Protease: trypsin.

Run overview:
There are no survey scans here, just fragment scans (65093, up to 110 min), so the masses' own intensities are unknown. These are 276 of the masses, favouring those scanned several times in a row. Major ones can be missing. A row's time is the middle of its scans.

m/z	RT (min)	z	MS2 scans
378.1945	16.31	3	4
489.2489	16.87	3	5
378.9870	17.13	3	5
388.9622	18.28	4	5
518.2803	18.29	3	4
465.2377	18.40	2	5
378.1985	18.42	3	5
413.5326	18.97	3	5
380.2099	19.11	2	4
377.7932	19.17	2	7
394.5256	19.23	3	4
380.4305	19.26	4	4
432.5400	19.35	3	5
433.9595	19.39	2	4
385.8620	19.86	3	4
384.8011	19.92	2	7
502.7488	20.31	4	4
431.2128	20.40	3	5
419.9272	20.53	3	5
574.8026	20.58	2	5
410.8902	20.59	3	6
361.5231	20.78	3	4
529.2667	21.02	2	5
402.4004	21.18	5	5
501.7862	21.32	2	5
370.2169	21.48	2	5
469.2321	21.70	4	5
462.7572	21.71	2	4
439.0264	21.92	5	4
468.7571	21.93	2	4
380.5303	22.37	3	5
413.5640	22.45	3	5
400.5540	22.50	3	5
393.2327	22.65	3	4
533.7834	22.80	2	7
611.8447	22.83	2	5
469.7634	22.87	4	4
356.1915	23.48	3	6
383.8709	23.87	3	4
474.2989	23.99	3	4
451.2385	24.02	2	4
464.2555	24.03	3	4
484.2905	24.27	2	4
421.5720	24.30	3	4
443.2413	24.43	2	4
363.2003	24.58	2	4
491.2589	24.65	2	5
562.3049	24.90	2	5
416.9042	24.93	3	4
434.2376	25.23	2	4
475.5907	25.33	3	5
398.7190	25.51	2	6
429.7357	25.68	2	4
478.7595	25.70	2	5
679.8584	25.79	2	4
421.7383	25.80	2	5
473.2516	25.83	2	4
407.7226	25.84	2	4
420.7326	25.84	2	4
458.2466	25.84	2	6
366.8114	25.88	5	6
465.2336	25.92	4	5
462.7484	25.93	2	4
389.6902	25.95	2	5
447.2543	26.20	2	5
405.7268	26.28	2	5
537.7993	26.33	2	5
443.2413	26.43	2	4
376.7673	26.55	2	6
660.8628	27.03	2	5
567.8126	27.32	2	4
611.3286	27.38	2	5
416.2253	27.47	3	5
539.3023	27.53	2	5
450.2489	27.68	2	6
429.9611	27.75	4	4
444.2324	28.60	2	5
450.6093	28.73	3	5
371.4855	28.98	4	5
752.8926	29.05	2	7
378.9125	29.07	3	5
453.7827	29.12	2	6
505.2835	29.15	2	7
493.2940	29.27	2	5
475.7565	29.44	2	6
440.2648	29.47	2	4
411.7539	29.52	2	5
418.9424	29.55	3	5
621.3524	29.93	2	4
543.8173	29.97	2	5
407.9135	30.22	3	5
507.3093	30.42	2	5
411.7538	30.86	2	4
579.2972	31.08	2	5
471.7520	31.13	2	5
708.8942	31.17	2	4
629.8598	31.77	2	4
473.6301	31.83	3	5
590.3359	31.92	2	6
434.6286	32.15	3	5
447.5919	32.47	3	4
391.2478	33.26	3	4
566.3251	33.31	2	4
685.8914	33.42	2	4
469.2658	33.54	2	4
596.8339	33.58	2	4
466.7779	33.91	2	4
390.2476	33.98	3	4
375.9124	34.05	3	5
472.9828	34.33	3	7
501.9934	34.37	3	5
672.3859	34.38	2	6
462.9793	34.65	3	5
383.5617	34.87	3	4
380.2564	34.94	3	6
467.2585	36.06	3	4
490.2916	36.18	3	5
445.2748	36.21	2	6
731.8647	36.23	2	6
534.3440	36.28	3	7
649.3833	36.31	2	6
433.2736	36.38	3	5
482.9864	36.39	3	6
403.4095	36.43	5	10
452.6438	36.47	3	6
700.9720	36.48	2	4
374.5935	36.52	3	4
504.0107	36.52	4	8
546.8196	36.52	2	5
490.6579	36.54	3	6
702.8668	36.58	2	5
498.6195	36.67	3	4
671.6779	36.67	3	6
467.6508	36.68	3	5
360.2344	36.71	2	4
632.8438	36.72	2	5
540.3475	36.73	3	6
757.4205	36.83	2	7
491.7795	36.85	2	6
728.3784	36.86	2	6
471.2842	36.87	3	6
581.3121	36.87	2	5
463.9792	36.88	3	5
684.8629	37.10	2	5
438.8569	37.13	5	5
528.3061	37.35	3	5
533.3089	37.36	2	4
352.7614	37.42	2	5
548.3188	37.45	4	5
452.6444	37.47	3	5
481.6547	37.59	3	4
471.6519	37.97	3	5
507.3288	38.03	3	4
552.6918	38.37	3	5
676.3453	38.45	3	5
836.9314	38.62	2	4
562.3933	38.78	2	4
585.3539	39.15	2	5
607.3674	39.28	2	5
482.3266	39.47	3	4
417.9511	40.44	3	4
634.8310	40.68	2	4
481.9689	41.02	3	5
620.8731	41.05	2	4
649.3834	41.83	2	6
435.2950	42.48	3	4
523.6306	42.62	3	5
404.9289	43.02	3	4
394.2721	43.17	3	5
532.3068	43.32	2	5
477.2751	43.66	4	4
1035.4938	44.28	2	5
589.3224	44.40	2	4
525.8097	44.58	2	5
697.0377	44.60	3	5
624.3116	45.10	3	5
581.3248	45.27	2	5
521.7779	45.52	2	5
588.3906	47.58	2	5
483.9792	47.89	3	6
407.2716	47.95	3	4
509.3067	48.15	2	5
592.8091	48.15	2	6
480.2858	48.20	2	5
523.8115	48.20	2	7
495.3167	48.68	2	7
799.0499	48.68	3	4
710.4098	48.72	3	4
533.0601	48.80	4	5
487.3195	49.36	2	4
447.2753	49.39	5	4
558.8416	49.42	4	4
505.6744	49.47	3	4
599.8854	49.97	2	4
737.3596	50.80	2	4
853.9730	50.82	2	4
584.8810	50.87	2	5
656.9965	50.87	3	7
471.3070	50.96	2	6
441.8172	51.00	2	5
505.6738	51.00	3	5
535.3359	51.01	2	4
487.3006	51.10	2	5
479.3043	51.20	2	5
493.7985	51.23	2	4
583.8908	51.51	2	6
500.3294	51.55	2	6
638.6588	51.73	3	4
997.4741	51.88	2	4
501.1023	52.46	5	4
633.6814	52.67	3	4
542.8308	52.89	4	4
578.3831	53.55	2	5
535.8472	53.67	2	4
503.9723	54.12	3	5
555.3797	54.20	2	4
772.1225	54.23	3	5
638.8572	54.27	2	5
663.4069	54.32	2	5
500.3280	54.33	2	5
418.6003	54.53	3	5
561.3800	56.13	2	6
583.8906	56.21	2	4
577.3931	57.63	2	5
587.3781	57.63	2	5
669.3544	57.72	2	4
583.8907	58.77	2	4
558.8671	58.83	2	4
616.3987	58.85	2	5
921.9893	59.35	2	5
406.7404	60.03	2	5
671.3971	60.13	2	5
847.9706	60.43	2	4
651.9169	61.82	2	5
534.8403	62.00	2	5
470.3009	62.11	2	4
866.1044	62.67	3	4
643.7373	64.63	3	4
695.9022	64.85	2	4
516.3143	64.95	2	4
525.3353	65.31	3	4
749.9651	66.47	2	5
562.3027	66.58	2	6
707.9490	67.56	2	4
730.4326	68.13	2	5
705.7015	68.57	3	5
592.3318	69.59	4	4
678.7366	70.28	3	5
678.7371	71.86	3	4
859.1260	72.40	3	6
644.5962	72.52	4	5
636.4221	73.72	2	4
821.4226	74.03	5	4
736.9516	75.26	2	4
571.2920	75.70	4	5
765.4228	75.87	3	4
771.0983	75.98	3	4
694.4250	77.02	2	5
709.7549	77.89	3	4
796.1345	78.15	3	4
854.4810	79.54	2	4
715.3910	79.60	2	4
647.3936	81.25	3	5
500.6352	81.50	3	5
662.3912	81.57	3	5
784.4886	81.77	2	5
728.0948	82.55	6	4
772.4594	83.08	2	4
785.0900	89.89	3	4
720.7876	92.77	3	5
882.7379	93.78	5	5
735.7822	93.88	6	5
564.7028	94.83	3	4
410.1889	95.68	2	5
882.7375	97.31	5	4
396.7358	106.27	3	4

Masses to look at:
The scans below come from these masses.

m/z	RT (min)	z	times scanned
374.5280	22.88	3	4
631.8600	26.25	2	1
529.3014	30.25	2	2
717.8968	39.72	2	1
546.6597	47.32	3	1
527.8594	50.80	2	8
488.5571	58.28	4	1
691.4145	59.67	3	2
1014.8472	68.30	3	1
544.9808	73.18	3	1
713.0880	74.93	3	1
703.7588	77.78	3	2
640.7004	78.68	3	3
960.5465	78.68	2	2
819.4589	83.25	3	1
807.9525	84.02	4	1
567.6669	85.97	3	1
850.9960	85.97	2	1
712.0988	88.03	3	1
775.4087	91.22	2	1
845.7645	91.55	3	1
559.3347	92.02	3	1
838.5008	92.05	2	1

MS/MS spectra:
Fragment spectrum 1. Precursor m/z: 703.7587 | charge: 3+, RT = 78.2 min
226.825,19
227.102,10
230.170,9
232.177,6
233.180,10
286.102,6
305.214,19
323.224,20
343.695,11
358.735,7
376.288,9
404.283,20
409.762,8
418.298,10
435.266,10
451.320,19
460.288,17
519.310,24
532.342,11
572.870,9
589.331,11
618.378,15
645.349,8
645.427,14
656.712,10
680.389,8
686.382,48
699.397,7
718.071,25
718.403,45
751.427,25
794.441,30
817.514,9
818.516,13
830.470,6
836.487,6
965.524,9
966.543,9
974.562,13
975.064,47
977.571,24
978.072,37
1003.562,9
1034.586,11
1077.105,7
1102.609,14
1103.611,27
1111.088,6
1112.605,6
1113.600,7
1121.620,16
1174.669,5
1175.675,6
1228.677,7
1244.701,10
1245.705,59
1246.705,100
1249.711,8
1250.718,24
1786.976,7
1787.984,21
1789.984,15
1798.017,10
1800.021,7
Best candidate: (+304.21)-VDVFAEFNK(+304.21)K(+304.21) - likely
Interpreted peaks: 519.310 [b2]; 404.283 [b1]; 451.320 [y1]; 305.214 [tag ion]; 618.378 [b3]; 965.524 [b6]; 572.870 [y4 2+]; 376.288 [a1]; 836.487 [b5]

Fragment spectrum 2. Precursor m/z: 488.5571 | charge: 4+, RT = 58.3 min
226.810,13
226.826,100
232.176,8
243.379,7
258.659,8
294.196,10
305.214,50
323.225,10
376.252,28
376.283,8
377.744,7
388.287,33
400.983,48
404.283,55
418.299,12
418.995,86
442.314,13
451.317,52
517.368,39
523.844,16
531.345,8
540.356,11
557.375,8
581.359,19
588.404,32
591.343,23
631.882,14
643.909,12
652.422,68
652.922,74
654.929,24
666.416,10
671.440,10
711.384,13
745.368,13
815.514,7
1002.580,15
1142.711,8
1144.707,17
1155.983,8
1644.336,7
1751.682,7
Best candidate: (+304.21)-VLATTDYK(+304.21)K(+304.21) - confident
Interpreted peaks: 404.283 [b1]; 451.317 [y1]; 305.214 [tag ion]; 517.368 [b2]; 588.404 [b3]; 581.359 [y4 2+]; 523.844 [y3 2+]; 631.882 [y5 2+]; 442.314 [y2 2+]; 671.440 [b4-H2O]; 376.283 [a1]

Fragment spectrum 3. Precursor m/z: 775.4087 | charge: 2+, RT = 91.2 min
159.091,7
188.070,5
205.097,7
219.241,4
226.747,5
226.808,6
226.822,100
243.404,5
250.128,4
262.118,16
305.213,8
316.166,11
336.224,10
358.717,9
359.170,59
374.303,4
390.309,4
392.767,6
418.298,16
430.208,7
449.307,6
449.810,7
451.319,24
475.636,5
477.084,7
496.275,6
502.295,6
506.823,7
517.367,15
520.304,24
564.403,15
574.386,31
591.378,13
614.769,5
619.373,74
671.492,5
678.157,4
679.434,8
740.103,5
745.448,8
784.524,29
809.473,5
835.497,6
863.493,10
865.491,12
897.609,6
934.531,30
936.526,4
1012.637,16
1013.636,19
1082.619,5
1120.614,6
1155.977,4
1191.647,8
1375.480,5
Best candidate: (+304.21)-SQVPFAWAPGW - confident
Interpreted peaks: 619.373 [b3]; 359.170 [y3]; 934.531 [b6]; 520.304 [b2]; 262.118 [y2]; 591.378 [a3]; 316.166 [int. PFA]; 863.493 [b5]; 1191.647 [b8]; 305.213 [tag ion]; 205.097 [y1]; 430.208 [y4]; 159.091 [imm. W]; 1120.614 [b7]; 835.497 [a5]; 502.295 [b2-H2O]

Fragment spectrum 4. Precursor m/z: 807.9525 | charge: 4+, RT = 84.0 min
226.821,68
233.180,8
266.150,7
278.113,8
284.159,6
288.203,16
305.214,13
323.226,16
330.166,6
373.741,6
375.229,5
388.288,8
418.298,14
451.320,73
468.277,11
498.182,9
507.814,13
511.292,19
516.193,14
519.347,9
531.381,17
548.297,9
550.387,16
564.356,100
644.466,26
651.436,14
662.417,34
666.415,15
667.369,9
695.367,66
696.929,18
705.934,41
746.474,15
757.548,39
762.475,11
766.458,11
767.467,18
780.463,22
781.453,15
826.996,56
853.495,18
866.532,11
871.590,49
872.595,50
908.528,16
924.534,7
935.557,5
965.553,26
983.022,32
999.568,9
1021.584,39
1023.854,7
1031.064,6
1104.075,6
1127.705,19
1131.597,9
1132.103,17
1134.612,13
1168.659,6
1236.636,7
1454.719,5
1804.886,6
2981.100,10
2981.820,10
Best candidate: (+304.21)-K(+304.21)NYIPVSIEYNMFPASDTVK(+304.21) - confident
Interpreted peaks: 564.356 [b4 2+]; 451.320 [y1]; 826.996 [b9 2+]; 705.934 [b7 2+]; 1021.584 [y7]; 662.417 [b6 2+]; 965.553 [b11 2+]; 511.292 [y7 2+]; 1127.705 [b4]; 696.929 [b7-H2O 2+]; 853.495 [y5]; 908.528 [b10 2+]; 550.387 [y2]; 651.436 [y3]; 507.814 [b3 2+]; 305.214 [tag ion]; 762.475 [b8 2+]; 766.458 [y4]; 278.113 [int. NY]; 266.150 [int. PVS-H2O]; 924.534 [y6]; 1031.064 [b12 2+]; 1168.659 [y8]; 284.159 [int. PVS]; 330.166 [int. SIE]

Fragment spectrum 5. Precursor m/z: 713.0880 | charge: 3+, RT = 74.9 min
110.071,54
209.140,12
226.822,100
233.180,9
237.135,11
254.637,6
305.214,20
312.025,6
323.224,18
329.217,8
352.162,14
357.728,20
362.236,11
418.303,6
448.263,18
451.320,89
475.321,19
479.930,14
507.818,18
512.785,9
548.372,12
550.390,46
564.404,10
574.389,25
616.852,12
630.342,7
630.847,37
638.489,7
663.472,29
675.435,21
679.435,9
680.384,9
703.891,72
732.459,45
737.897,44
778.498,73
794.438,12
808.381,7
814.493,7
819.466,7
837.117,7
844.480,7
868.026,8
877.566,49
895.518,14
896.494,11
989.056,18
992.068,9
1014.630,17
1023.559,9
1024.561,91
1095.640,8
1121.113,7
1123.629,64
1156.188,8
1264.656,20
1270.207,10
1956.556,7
Best candidate: (+304.21)-GIVTGYEVHVDLVK(+304.21) - possible; or (+304.21)-GLVTGYEVHVDLVK(+304.21) - possible
Leucine and isoleucine cannot be told apart here.
Interpreted peaks under the best match: 1024.561 [b7]; 451.320 [y1]; 778.498 [y4]; 1123.629 [b8]; 110.071 [imm. H]; 877.566 [y5]; 550.390 [y2]; 732.459 [b5]; 737.897 [b11 2+]; 630.847 [b9 2+]; 663.472 [y3]; 574.389 [b3]; 675.435 [b4]; 305.214 [tag ion]; 475.321 [b2]; 507.818 [y6 2+]; 1014.630 [y6]; 895.518 [b6]; 352.162 [int. HVD]; 794.438 [b12 2+]; 209.140 [int. VH-CO]; 237.135 [int. VH]; 362.236 [b1]; 680.384 [b10 2+]; 1095.640 [a8]

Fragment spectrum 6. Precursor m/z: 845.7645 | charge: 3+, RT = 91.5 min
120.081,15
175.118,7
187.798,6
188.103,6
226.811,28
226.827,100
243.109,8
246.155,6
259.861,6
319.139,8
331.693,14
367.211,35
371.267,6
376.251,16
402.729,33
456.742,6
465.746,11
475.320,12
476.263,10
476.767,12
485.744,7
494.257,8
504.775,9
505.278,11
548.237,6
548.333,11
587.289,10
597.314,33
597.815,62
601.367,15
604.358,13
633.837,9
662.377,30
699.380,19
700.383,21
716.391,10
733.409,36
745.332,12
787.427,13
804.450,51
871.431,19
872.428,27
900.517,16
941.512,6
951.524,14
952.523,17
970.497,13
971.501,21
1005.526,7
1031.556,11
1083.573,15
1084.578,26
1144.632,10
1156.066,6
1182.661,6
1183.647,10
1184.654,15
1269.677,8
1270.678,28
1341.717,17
Best candidate: (+304.21)-AVEENTGADAELMLADIIEAR - probable
Interpreted peaks: 733.409 [b4]; 699.380 [y6-NH3]; 900.517 [y8]; 376.251 [b1]; 601.367 [y5]; 604.358 [b3]; 787.427 [y7]; 475.320 [b2]; 1031.556 [y9]; 716.391 [y6]; 1144.632 [y10]; 175.118 [y1]; 1005.526 [b7]; 246.155 [y2]; 188.103 [y3 2+]

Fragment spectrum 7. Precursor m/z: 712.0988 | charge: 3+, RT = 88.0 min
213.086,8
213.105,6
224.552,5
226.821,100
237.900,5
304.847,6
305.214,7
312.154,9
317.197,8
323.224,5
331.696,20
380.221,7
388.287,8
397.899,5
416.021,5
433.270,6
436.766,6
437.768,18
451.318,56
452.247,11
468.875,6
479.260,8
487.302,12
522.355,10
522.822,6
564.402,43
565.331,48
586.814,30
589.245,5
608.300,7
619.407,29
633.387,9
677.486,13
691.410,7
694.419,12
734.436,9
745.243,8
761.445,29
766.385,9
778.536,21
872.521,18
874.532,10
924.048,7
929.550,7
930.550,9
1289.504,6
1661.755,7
Best candidate: (+304.21)-M(+15.99)LPPLGNEAITLLK(+304.21) - confident
Interpreted peaks: 451.318 [y1]; 565.331 [b2]; 564.402 [y2]; 778.536 [y4]; 872.521 [b5]; 677.486 [y3]; 452.247 [b1]; 930.550 [b6 isotope]; 479.260 [int. PPLGN]; 929.550 [b6]; 608.300 [int. PPLGNE]; 305.214 [tag ion]

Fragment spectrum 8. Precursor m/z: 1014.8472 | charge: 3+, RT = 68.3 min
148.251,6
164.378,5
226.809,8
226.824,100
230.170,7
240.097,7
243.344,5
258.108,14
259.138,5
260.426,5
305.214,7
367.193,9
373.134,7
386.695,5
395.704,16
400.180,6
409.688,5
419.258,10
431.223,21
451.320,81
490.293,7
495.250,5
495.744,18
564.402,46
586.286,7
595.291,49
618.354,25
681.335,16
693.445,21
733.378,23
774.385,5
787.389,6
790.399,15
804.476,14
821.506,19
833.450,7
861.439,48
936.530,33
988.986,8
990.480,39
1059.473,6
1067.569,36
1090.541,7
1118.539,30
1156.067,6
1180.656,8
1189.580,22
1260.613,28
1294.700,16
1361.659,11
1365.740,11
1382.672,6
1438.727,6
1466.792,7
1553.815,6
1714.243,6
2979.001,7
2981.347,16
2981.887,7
Best candidate: (+304.21)-NAQDGAEQAATQSTANLMDQEIK(+304.21) - confident
Interpreted peaks: 451.320 [y1]; 861.439 [b6]; 564.402 [y2]; 990.480 [b7]; 1067.569 [y6]; 936.530 [y5]; 1118.539 [b8]; 1260.613 [b10]; 618.354 [b3]; 733.378 [b4]; 1189.580 [b9]; 693.445 [y3]; 821.506 [y4]; 1294.700 [y8]; 790.399 [b5]; 258.108 [int. EQ]; 804.476 [y4-NH3]; 1365.740 [y9]; 1361.659 [b11]; 419.258 [b1]; 1180.656 [y7]; 490.293 [b2]; 240.097 [int. EQ-H2O]; 1090.541 [a8]; 305.214 [tag ion]; 1466.792 [y10]; 373.134 [int. DQE]; 1553.815 [y11]; 400.180 [int. AEQA]

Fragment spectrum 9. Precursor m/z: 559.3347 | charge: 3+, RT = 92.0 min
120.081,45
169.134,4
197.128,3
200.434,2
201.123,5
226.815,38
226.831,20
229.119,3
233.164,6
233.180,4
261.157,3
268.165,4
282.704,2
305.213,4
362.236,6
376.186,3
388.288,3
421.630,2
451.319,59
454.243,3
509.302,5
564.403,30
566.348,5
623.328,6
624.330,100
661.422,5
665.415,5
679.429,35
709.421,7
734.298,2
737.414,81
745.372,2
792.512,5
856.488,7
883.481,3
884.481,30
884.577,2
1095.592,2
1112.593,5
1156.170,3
Best candidate: (+304.21)-GFDIFLDLK(+304.21) - confident
Interpreted peaks: 624.330 [b3]; 737.414 [b4]; 451.319 [y1]; 120.081 [imm. F]; 679.429 [y3]; 564.403 [y2]; 884.481 [b5]; 856.488 [a5]; 709.421 [a4]; 233.164 [int. IF-CO]; 362.236 [b1]; 792.512 [y4]; 201.123 [int. DI-CO]; 509.302 [b2]; 1112.593 [b7]; 661.422 [y3-H2O]; 305.213 [tag ion]; 261.157 [int. IF]; 229.119 [int. DI]; 376.186 [int. FDI]; 282.704 [y2 2+]

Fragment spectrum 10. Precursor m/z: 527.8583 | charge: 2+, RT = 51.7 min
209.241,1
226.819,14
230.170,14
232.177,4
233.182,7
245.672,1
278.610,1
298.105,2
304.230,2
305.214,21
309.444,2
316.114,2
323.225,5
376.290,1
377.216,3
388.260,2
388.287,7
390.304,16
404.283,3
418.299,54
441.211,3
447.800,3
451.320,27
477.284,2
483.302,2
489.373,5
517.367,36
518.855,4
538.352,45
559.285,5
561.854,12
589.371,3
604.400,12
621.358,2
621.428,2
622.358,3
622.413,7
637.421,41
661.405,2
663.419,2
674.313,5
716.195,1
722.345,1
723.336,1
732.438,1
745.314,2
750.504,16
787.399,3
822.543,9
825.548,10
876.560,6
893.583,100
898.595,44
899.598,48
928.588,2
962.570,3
Best candidate: unassigned

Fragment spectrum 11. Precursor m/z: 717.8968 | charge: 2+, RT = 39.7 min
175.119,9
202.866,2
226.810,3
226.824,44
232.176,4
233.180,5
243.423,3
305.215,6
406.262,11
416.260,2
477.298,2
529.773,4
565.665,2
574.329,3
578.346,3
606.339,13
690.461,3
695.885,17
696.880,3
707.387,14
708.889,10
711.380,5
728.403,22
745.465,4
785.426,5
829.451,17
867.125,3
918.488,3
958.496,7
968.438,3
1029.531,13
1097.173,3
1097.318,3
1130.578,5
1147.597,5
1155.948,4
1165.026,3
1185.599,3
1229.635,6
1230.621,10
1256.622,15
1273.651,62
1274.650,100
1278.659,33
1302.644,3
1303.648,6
Best candidate: (+304.21)-TAQ(+0.98)TPGGTGALR - confident
Interpreted peaks: 728.403 [y8]; 829.451 [y9]; 707.387 [b4]; 606.339 [b3]; 1029.531 [y11]; 406.262 [b1]; 708.889 [parent-H2O 2+]; 175.119 [y1]; 958.496 [y10]; 305.215 [tag ion]; 711.380 [y8-NH3]; 1147.597 [b10]; 574.329 [y6]; 578.346 [a3]; 918.488 [b7]; 416.260 [y4]; 477.298 [b2]

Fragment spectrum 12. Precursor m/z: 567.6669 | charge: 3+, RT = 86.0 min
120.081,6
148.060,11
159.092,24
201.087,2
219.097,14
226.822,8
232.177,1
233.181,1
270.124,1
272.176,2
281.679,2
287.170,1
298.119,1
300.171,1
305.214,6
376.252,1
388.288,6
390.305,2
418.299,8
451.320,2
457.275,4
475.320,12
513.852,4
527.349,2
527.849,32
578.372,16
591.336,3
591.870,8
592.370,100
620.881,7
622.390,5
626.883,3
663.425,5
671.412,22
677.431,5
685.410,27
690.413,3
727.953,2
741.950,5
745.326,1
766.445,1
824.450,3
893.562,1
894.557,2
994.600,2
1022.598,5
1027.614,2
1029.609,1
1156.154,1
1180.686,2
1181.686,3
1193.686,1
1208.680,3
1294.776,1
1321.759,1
Best candidate: (+304.21)-LGFK(+304.21)EWLAE - confident
Interpreted peaks: 592.370 [b5 2+]; 527.849 [b4 2+]; 685.410 [b6 2+]; 159.092 [imm. W]; 219.097 [y2]; 475.320 [b2]; 148.060 [y1]; 418.299 [b1]; 120.081 [imm. F]; 305.214 [tag ion]; 622.390 [b3]; 741.950 [b7 2+]; 272.176 [int. WL-CO]; 201.087 [y2-H2O]; 390.305 [a1]; 300.171 [int. WL]; 766.445 [int. GFK(+304.21)E]

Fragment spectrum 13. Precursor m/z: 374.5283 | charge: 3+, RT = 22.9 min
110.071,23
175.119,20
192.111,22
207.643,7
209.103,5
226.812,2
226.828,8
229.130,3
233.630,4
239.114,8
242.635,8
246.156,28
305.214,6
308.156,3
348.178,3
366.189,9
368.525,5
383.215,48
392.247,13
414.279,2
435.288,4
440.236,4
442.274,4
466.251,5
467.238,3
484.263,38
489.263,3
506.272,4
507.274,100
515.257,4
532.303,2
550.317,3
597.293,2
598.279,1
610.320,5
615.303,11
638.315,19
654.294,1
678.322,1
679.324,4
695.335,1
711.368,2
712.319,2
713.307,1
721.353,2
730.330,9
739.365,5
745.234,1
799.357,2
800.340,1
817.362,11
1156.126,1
Best candidate: (+304.21)-SDMTHAR - probable
Interpreted peaks: 507.274 [b2]; 383.215 [y3]; 484.263 [y4]; 246.156 [y2]; 110.071 [imm. H]; 192.111 [y3 2+]; 175.119 [y1]; 638.315 [b3]; 392.247 [b1]; 615.303 [y5]; 730.330 [y6]; 366.189 [y3-NH3]; 239.114 [int. TH]; 242.635 [y4 2+]; 305.214 [tag ion]; 610.320 [a3]; 466.251 [y4-H2O]; 209.103 [int. HA]; 739.365 [b4]; 368.525 [parent-H2O 3+]; 233.630 [y4-H2O 2+]; 229.130 [y2-NH3]; 467.238 [y4-NH3]; 308.156 [y5 2+]; 489.263 [b2-H2O]; 721.353 [b4-H2O]; 711.368 [a4]; 712.319 [y6-H2O]; 597.293 [y5-H2O]; 713.307 [y6-NH3]; 598.279 [y5-NH3]

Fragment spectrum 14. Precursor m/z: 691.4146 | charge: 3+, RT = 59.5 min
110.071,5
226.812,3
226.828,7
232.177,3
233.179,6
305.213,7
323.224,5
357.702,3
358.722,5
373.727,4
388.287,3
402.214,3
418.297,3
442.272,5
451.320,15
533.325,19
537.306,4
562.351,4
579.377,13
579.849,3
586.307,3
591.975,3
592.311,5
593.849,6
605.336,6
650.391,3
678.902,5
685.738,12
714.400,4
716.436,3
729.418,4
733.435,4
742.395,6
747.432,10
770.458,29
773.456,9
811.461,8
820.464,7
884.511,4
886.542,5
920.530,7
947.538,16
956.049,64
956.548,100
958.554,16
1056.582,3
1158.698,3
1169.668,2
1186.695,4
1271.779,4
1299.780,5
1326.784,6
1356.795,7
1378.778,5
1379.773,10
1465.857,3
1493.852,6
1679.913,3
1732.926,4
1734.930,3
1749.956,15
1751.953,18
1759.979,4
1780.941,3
Best candidate: (+304.21)-LDGRPVMIIGHQK(+304.21) - confident
Interpreted peaks: 770.458 [y11 2+]; 533.325 [b2]; 451.320 [y1]; 579.377 [y2]; 685.738 [parent-NH3 3+]; 747.432 [b11 2+]; 773.456 [y4]; 811.461 [b12 2+]; 305.213 [tag ion]; 1356.795 [b10]; 1493.852 [b11]; 1326.784 [y9]; 593.849 [b8 2+]; 110.071 [imm. H]; 1299.780 [b9]; 886.542 [y5]; 678.902 [b10 2+]; 358.722 [y3 2+]; 373.727 [b4 2+]; 729.418 [b4-NH3]; 537.306 [b7 2+]; 1271.779 [a9]; 733.435 [y10-NH3 2+]; 1186.695 [b8]; 562.351 [a3]; 418.297 [b1]; 716.436 [y3]; 650.391 [b9 2+]; 1158.698 [a8]; 1056.582 [b7-NH3]; 1465.857 [y10-NH3]; 1169.668 [b8-NH3]

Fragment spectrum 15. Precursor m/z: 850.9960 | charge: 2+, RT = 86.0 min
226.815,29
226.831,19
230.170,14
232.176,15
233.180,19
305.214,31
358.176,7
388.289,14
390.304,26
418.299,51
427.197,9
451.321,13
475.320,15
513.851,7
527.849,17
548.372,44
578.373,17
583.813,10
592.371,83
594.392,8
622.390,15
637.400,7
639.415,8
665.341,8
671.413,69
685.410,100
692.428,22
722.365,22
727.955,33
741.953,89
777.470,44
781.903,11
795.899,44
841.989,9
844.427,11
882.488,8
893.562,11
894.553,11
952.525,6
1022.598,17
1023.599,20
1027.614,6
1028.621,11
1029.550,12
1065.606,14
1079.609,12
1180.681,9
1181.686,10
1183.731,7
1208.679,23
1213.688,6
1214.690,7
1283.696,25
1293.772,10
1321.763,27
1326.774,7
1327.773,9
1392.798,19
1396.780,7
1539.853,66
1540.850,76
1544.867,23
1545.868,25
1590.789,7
The same neutral mass as scan 12, at another charge and at about the same time. Recurring here: that scan's b1, b2, b3, b4 2+, b5 2+, b6 2+ and b7 2+.
Best candidate: (+304.21)-LGFK(+304.21)EWLAE - confident
Interpreted peaks: 685.410 [b6 2+]; 741.953 [b7 2+]; 592.371 [b5 2+]; 418.299 [b1]; 777.470 [b8 2+]; 305.214 [tag ion]; 390.304 [a1]; 1283.696 [y8]; 527.849 [b4 2+]; 475.320 [b2]; 622.390 [b3]; 1079.609 [y6]; 841.989 [parent-H2O 2+]; 594.392 [a3]; 637.400 [int. GFK(+304.21)]; 1183.731 [b5]

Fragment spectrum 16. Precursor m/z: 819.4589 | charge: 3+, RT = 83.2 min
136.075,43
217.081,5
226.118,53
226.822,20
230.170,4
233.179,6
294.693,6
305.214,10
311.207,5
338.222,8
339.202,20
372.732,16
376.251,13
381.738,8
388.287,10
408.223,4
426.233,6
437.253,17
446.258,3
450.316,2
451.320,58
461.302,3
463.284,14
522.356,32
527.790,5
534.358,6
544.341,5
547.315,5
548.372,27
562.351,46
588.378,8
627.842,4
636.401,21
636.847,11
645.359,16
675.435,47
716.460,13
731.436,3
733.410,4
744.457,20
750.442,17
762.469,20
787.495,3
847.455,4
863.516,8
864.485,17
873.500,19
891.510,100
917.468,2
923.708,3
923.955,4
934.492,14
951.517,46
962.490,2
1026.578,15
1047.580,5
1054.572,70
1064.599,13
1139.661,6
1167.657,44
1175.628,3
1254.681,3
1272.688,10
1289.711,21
Best candidate: (+304.21)-ASVLSEYLPQISNNNAK(+304.21) - confident
Interpreted peaks: 891.510 [b6]; 1054.572 [b7]; 451.320 [y1]; 226.118 [int. PQ]; 675.435 [b4]; 562.351 [b3]; 951.517 [y6]; 1167.657 [b8]; 136.075 [imm. Y]; 522.356 [y2]; 636.401 [y3]; 1289.711 [y9]; 339.202 [int. LPQ]; 762.469 [b5]; 744.457 [b5-H2O]; 873.500 [b6-H2O]; 750.442 [y4]; 864.485 [y5]; 645.359 [y9 2+]; 1026.578 [a7]; 463.284 [b2]; 934.492 [y6-NH3]; 1064.599 [y7]; 376.251 [b1]; 636.847 [y9-NH3 2+]; 305.214 [tag ion]; 1272.688 [y9-NH3]; 863.516 [a6]; 426.233 [int. PQIS]; 534.358 [a3]; 1139.661 [a8]; 1047.580 [y7-NH3]; 544.341 [b3-H2O]; 217.081 [int. SE]; 847.455 [y5-NH3]; 733.410 [y4-NH3]; 1175.628 [y8-NH3]

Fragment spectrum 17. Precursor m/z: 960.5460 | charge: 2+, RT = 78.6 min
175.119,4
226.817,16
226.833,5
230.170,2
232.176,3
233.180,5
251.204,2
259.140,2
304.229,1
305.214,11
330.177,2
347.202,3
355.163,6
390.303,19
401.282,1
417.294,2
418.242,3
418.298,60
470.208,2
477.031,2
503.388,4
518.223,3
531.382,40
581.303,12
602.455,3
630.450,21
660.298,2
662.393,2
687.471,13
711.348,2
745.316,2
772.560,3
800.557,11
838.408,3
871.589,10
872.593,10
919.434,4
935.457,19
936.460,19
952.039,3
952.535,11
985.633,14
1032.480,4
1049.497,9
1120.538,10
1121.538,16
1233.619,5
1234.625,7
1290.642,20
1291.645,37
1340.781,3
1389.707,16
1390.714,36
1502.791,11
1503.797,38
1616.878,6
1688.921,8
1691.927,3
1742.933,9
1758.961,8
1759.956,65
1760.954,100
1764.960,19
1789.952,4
Best candidate: (+304.21)-LIVGLANPGAEYAATR - confident
Interpreted peaks: 418.298 [b1]; 531.382 [b2]; 630.450 [b3]; 1290.642 [y13]; 936.460 [y9 isotope]; 935.457 [y9]; 390.303 [a1]; 1389.707 [y14]; 985.633 [b7]; 687.471 [b4]; 581.303 [y5]; 800.557 [b5]; 305.214 [tag ion]; 1502.791 [y15]; 1120.538 [y11]; 872.593 [b6 isotope]; 871.589 [b6]; 1049.497 [y10]; 355.163 [int. PGAE]; 1233.619 [y12]; 175.119 [y1]; 503.388 [a2]; 1032.480 [y10-NH3]; 347.202 [y3]; 952.039 [parent-NH3 2+]; 602.455 [a3]; 772.560 [a5]; 838.408 [y8]; 518.223 [int. PGAEY]; 418.242 [y4]; 259.140 [y2-NH3]; 330.177 [y3-NH3]

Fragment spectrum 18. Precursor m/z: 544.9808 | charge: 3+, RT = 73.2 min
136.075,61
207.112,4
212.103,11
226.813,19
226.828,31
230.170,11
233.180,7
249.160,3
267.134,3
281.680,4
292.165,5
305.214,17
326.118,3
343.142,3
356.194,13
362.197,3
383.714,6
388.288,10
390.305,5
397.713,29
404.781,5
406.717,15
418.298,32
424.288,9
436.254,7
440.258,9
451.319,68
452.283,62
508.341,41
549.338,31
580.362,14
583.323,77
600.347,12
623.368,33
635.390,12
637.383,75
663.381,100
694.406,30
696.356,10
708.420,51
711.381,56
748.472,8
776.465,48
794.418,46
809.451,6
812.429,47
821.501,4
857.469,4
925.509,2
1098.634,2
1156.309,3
Best candidate: (+304.21)-FMQTLAGEK(+304.21) - confident
Interpreted peaks: 583.323 [b2]; 637.383 [y3]; 451.319 [y1]; 452.283 [b1]; 711.381 [b3]; 708.420 [y4]; 812.429 [b4]; 794.418 [b4-H2O]; 305.214 [tag ion]; 580.362 [y2]; 424.288 [a1]; 821.501 [y5]; 281.680 [y2-H2O 2+]; 925.509 [b5]

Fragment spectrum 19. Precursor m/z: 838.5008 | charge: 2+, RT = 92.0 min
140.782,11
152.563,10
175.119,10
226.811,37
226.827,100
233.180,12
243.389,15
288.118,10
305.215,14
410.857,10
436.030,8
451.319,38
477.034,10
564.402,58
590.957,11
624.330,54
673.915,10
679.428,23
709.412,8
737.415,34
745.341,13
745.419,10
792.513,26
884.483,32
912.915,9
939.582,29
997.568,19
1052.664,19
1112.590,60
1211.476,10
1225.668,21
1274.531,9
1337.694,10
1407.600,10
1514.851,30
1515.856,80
Same neutral mass as scan 9, at another charge and at about the same time. The peaks in common include scan 9's b3, b4, b5, b7, y1, y2, y3 and y4.
Best candidate: (+304.21)-GFDIFLDLK(+304.21) - confident
Interpreted peaks: 1112.590 [b7]; 564.402 [y2]; 624.330 [b3]; 451.319 [y1]; 737.415 [b4]; 884.483 [b5]; 939.582 [y5]; 792.513 [y4]; 679.428 [y3]; 1225.668 [b8]; 1052.664 [y6]; 997.568 [b6]; 305.215 [tag ion]

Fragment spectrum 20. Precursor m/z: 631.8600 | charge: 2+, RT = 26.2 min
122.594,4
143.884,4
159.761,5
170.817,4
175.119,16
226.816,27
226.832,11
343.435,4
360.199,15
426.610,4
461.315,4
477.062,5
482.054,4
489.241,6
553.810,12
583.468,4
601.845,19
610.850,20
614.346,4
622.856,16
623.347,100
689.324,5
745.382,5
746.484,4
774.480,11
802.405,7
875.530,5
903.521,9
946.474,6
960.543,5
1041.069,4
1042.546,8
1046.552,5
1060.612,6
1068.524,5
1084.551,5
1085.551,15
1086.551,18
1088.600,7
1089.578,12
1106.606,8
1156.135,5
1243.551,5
Best candidate: (+304.21)-RIAEEGQR - confident
Interpreted peaks: 623.347 [parent-NH3 2+]; 622.856 [parent-H2O 2+]; 175.119 [y1]; 360.199 [y3]; 774.480 [b4]; 903.521 [b5]; 802.405 [y7]; 1088.600 [b7]; 1060.612 [a7]; 489.241 [y4]; 875.530 [a5]; 689.324 [y6]; 960.543 [b6]; 461.315 [b1]; 746.484 [a4]

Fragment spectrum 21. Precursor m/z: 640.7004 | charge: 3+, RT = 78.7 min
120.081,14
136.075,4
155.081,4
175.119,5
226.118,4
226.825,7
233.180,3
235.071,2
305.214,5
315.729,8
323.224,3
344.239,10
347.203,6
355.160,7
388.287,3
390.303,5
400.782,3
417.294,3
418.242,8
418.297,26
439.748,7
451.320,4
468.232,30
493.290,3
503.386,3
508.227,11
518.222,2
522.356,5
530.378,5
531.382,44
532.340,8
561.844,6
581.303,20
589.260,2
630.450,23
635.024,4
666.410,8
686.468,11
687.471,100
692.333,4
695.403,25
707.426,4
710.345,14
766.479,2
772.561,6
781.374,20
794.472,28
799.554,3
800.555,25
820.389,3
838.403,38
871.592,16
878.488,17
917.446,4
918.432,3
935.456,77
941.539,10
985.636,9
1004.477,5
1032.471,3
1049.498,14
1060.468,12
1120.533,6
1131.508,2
The same neutral mass as scan 17, in a different charge state and at about the same time. Recurring here: that scan's y1, y3, y4, y5, y8, y9, y10 and y11.
Best candidate: (+304.21)-LIVGLANPGAEYAATR - confident
Interpreted peaks: 687.471 [b4]; 935.456 [y9]; 531.382 [b2]; 838.403 [y8]; 468.232 [y9 2+]; 418.297 [b1]; 800.555 [b5]; 630.450 [b3]; 581.303 [y5]; 871.592 [b6]; 710.345 [y6]; 1049.498 [y10]; 985.636 [b7]; 418.242 [y4]; 355.160 [int. PGAE]; 1120.533 [y11]; 772.561 [a5]; 347.203 [y3]; 390.303 [a1]; 305.214 [tag ion]; 175.119 [y1]; 692.333 [y6-H2O]; 226.118 [int. PGA]; 136.075 [imm. Y]; 155.081 [int. PG]; 635.024 [parent-NH3 3+]; 917.446 [y9-H2O]; 503.386 [a2]; 918.432 [y9-NH3]; 820.389 [y8-H2O]; 1032.471 [y10-NH3]; 518.222 [int. PGAEY]; 589.260 [int. PGAEYA]

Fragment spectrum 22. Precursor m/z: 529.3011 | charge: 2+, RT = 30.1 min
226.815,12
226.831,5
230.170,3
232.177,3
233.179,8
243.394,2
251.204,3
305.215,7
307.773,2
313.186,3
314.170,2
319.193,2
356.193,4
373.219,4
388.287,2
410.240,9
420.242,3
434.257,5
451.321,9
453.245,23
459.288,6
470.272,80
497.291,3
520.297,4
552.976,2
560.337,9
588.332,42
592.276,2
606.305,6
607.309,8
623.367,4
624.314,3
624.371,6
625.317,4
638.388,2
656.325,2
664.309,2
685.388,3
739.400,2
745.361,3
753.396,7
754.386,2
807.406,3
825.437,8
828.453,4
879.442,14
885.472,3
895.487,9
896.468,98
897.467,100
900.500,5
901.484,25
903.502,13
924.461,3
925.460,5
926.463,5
Best candidate: (+304.21)-PGEPPTR - probable
Interpreted peaks: 470.272 [y4]; 588.332 [b3]; 453.245 [y4-NH3]; 560.337 [a3]; 305.215 [tag ion]; 459.288 [b2]; 520.297 [parent-H2O 2+]; 356.193 [y3-NH3]; 373.219 [y3]; 685.388 [b4]

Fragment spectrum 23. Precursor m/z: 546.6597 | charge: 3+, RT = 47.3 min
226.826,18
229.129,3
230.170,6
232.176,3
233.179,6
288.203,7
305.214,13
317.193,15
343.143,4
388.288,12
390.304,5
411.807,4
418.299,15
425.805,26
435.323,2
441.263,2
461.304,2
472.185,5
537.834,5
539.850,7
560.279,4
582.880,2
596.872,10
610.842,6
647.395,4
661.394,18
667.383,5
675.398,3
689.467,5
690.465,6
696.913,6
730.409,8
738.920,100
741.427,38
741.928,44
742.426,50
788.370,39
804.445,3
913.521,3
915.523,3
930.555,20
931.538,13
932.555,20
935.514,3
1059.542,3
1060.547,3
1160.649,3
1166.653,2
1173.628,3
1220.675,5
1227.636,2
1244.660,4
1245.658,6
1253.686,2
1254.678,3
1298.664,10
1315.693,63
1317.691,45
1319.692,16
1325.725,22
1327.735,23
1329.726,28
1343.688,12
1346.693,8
Best candidate: (+304.21)-LK(+304.21)PMNEAAR - confident
Interpreted peaks: 788.370 [y7]; 425.805 [b2 2+]; 661.394 [b6 2+]; 418.299 [b1]; 317.193 [y3]; 305.214 [tag ion]; 596.872 [b5 2+]; 539.850 [b4 2+]; 696.913 [b7 2+]; 610.842 [y8 2+]; 390.304 [a1]; 1220.675 [y8]; 560.279 [y5]; 229.129 [y2-NH3]

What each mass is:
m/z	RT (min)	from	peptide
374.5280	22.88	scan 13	(+304.21)-SDMTHAR
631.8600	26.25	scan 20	(+304.21)-RIAEEGQR
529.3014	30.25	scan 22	(+304.21)-PGEPPTR
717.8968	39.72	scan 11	(+304.21)-TAQ(+0.98)TPGGTGALR
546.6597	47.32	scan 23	(+304.21)-LK(+304.21)PMNEAAR
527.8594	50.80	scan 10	unknown
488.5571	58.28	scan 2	(+304.21)-VLATTDYK(+304.21)K(+304.21)
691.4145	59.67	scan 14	(+304.21)-LDGRPVMIIGHQK(+304.21)
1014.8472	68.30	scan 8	(+304.21)-NAQDGAEQAATQSTANLMDQEIK(+304.21)
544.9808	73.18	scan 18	(+304.21)-FMQTLAGEK(+304.21)
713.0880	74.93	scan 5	(+304.21)-GIVTGYEVHVDLVK(+304.21) (I or L uncertain)
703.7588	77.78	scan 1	(+304.21)-VDVFAEFNK(+304.21)K(+304.21) (uncertain)
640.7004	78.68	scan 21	(+304.21)-LIVGLANPGAEYAATR
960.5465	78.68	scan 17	(+304.21)-LIVGLANPGAEYAATR
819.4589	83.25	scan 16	(+304.21)-ASVLSEYLPQISNNNAK(+304.21)
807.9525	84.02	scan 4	(+304.21)-K(+304.21)NYIPVSIEYNMFPASDTVK(+304.21)
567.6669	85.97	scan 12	(+304.21)-LGFK(+304.21)EWLAE
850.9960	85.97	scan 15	(+304.21)-LGFK(+304.21)EWLAE
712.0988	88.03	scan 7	(+304.21)-M(+15.99)LPPLGNEAITLLK(+304.21)
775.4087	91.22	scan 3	(+304.21)-SQVPFAWAPGW
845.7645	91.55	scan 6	(+304.21)-AVEENTGADAELMLADIIEAR
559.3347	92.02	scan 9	(+304.21)-GFDIFLDLK(+304.21)
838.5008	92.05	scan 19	(+304.21)-GFDIFLDLK(+304.21)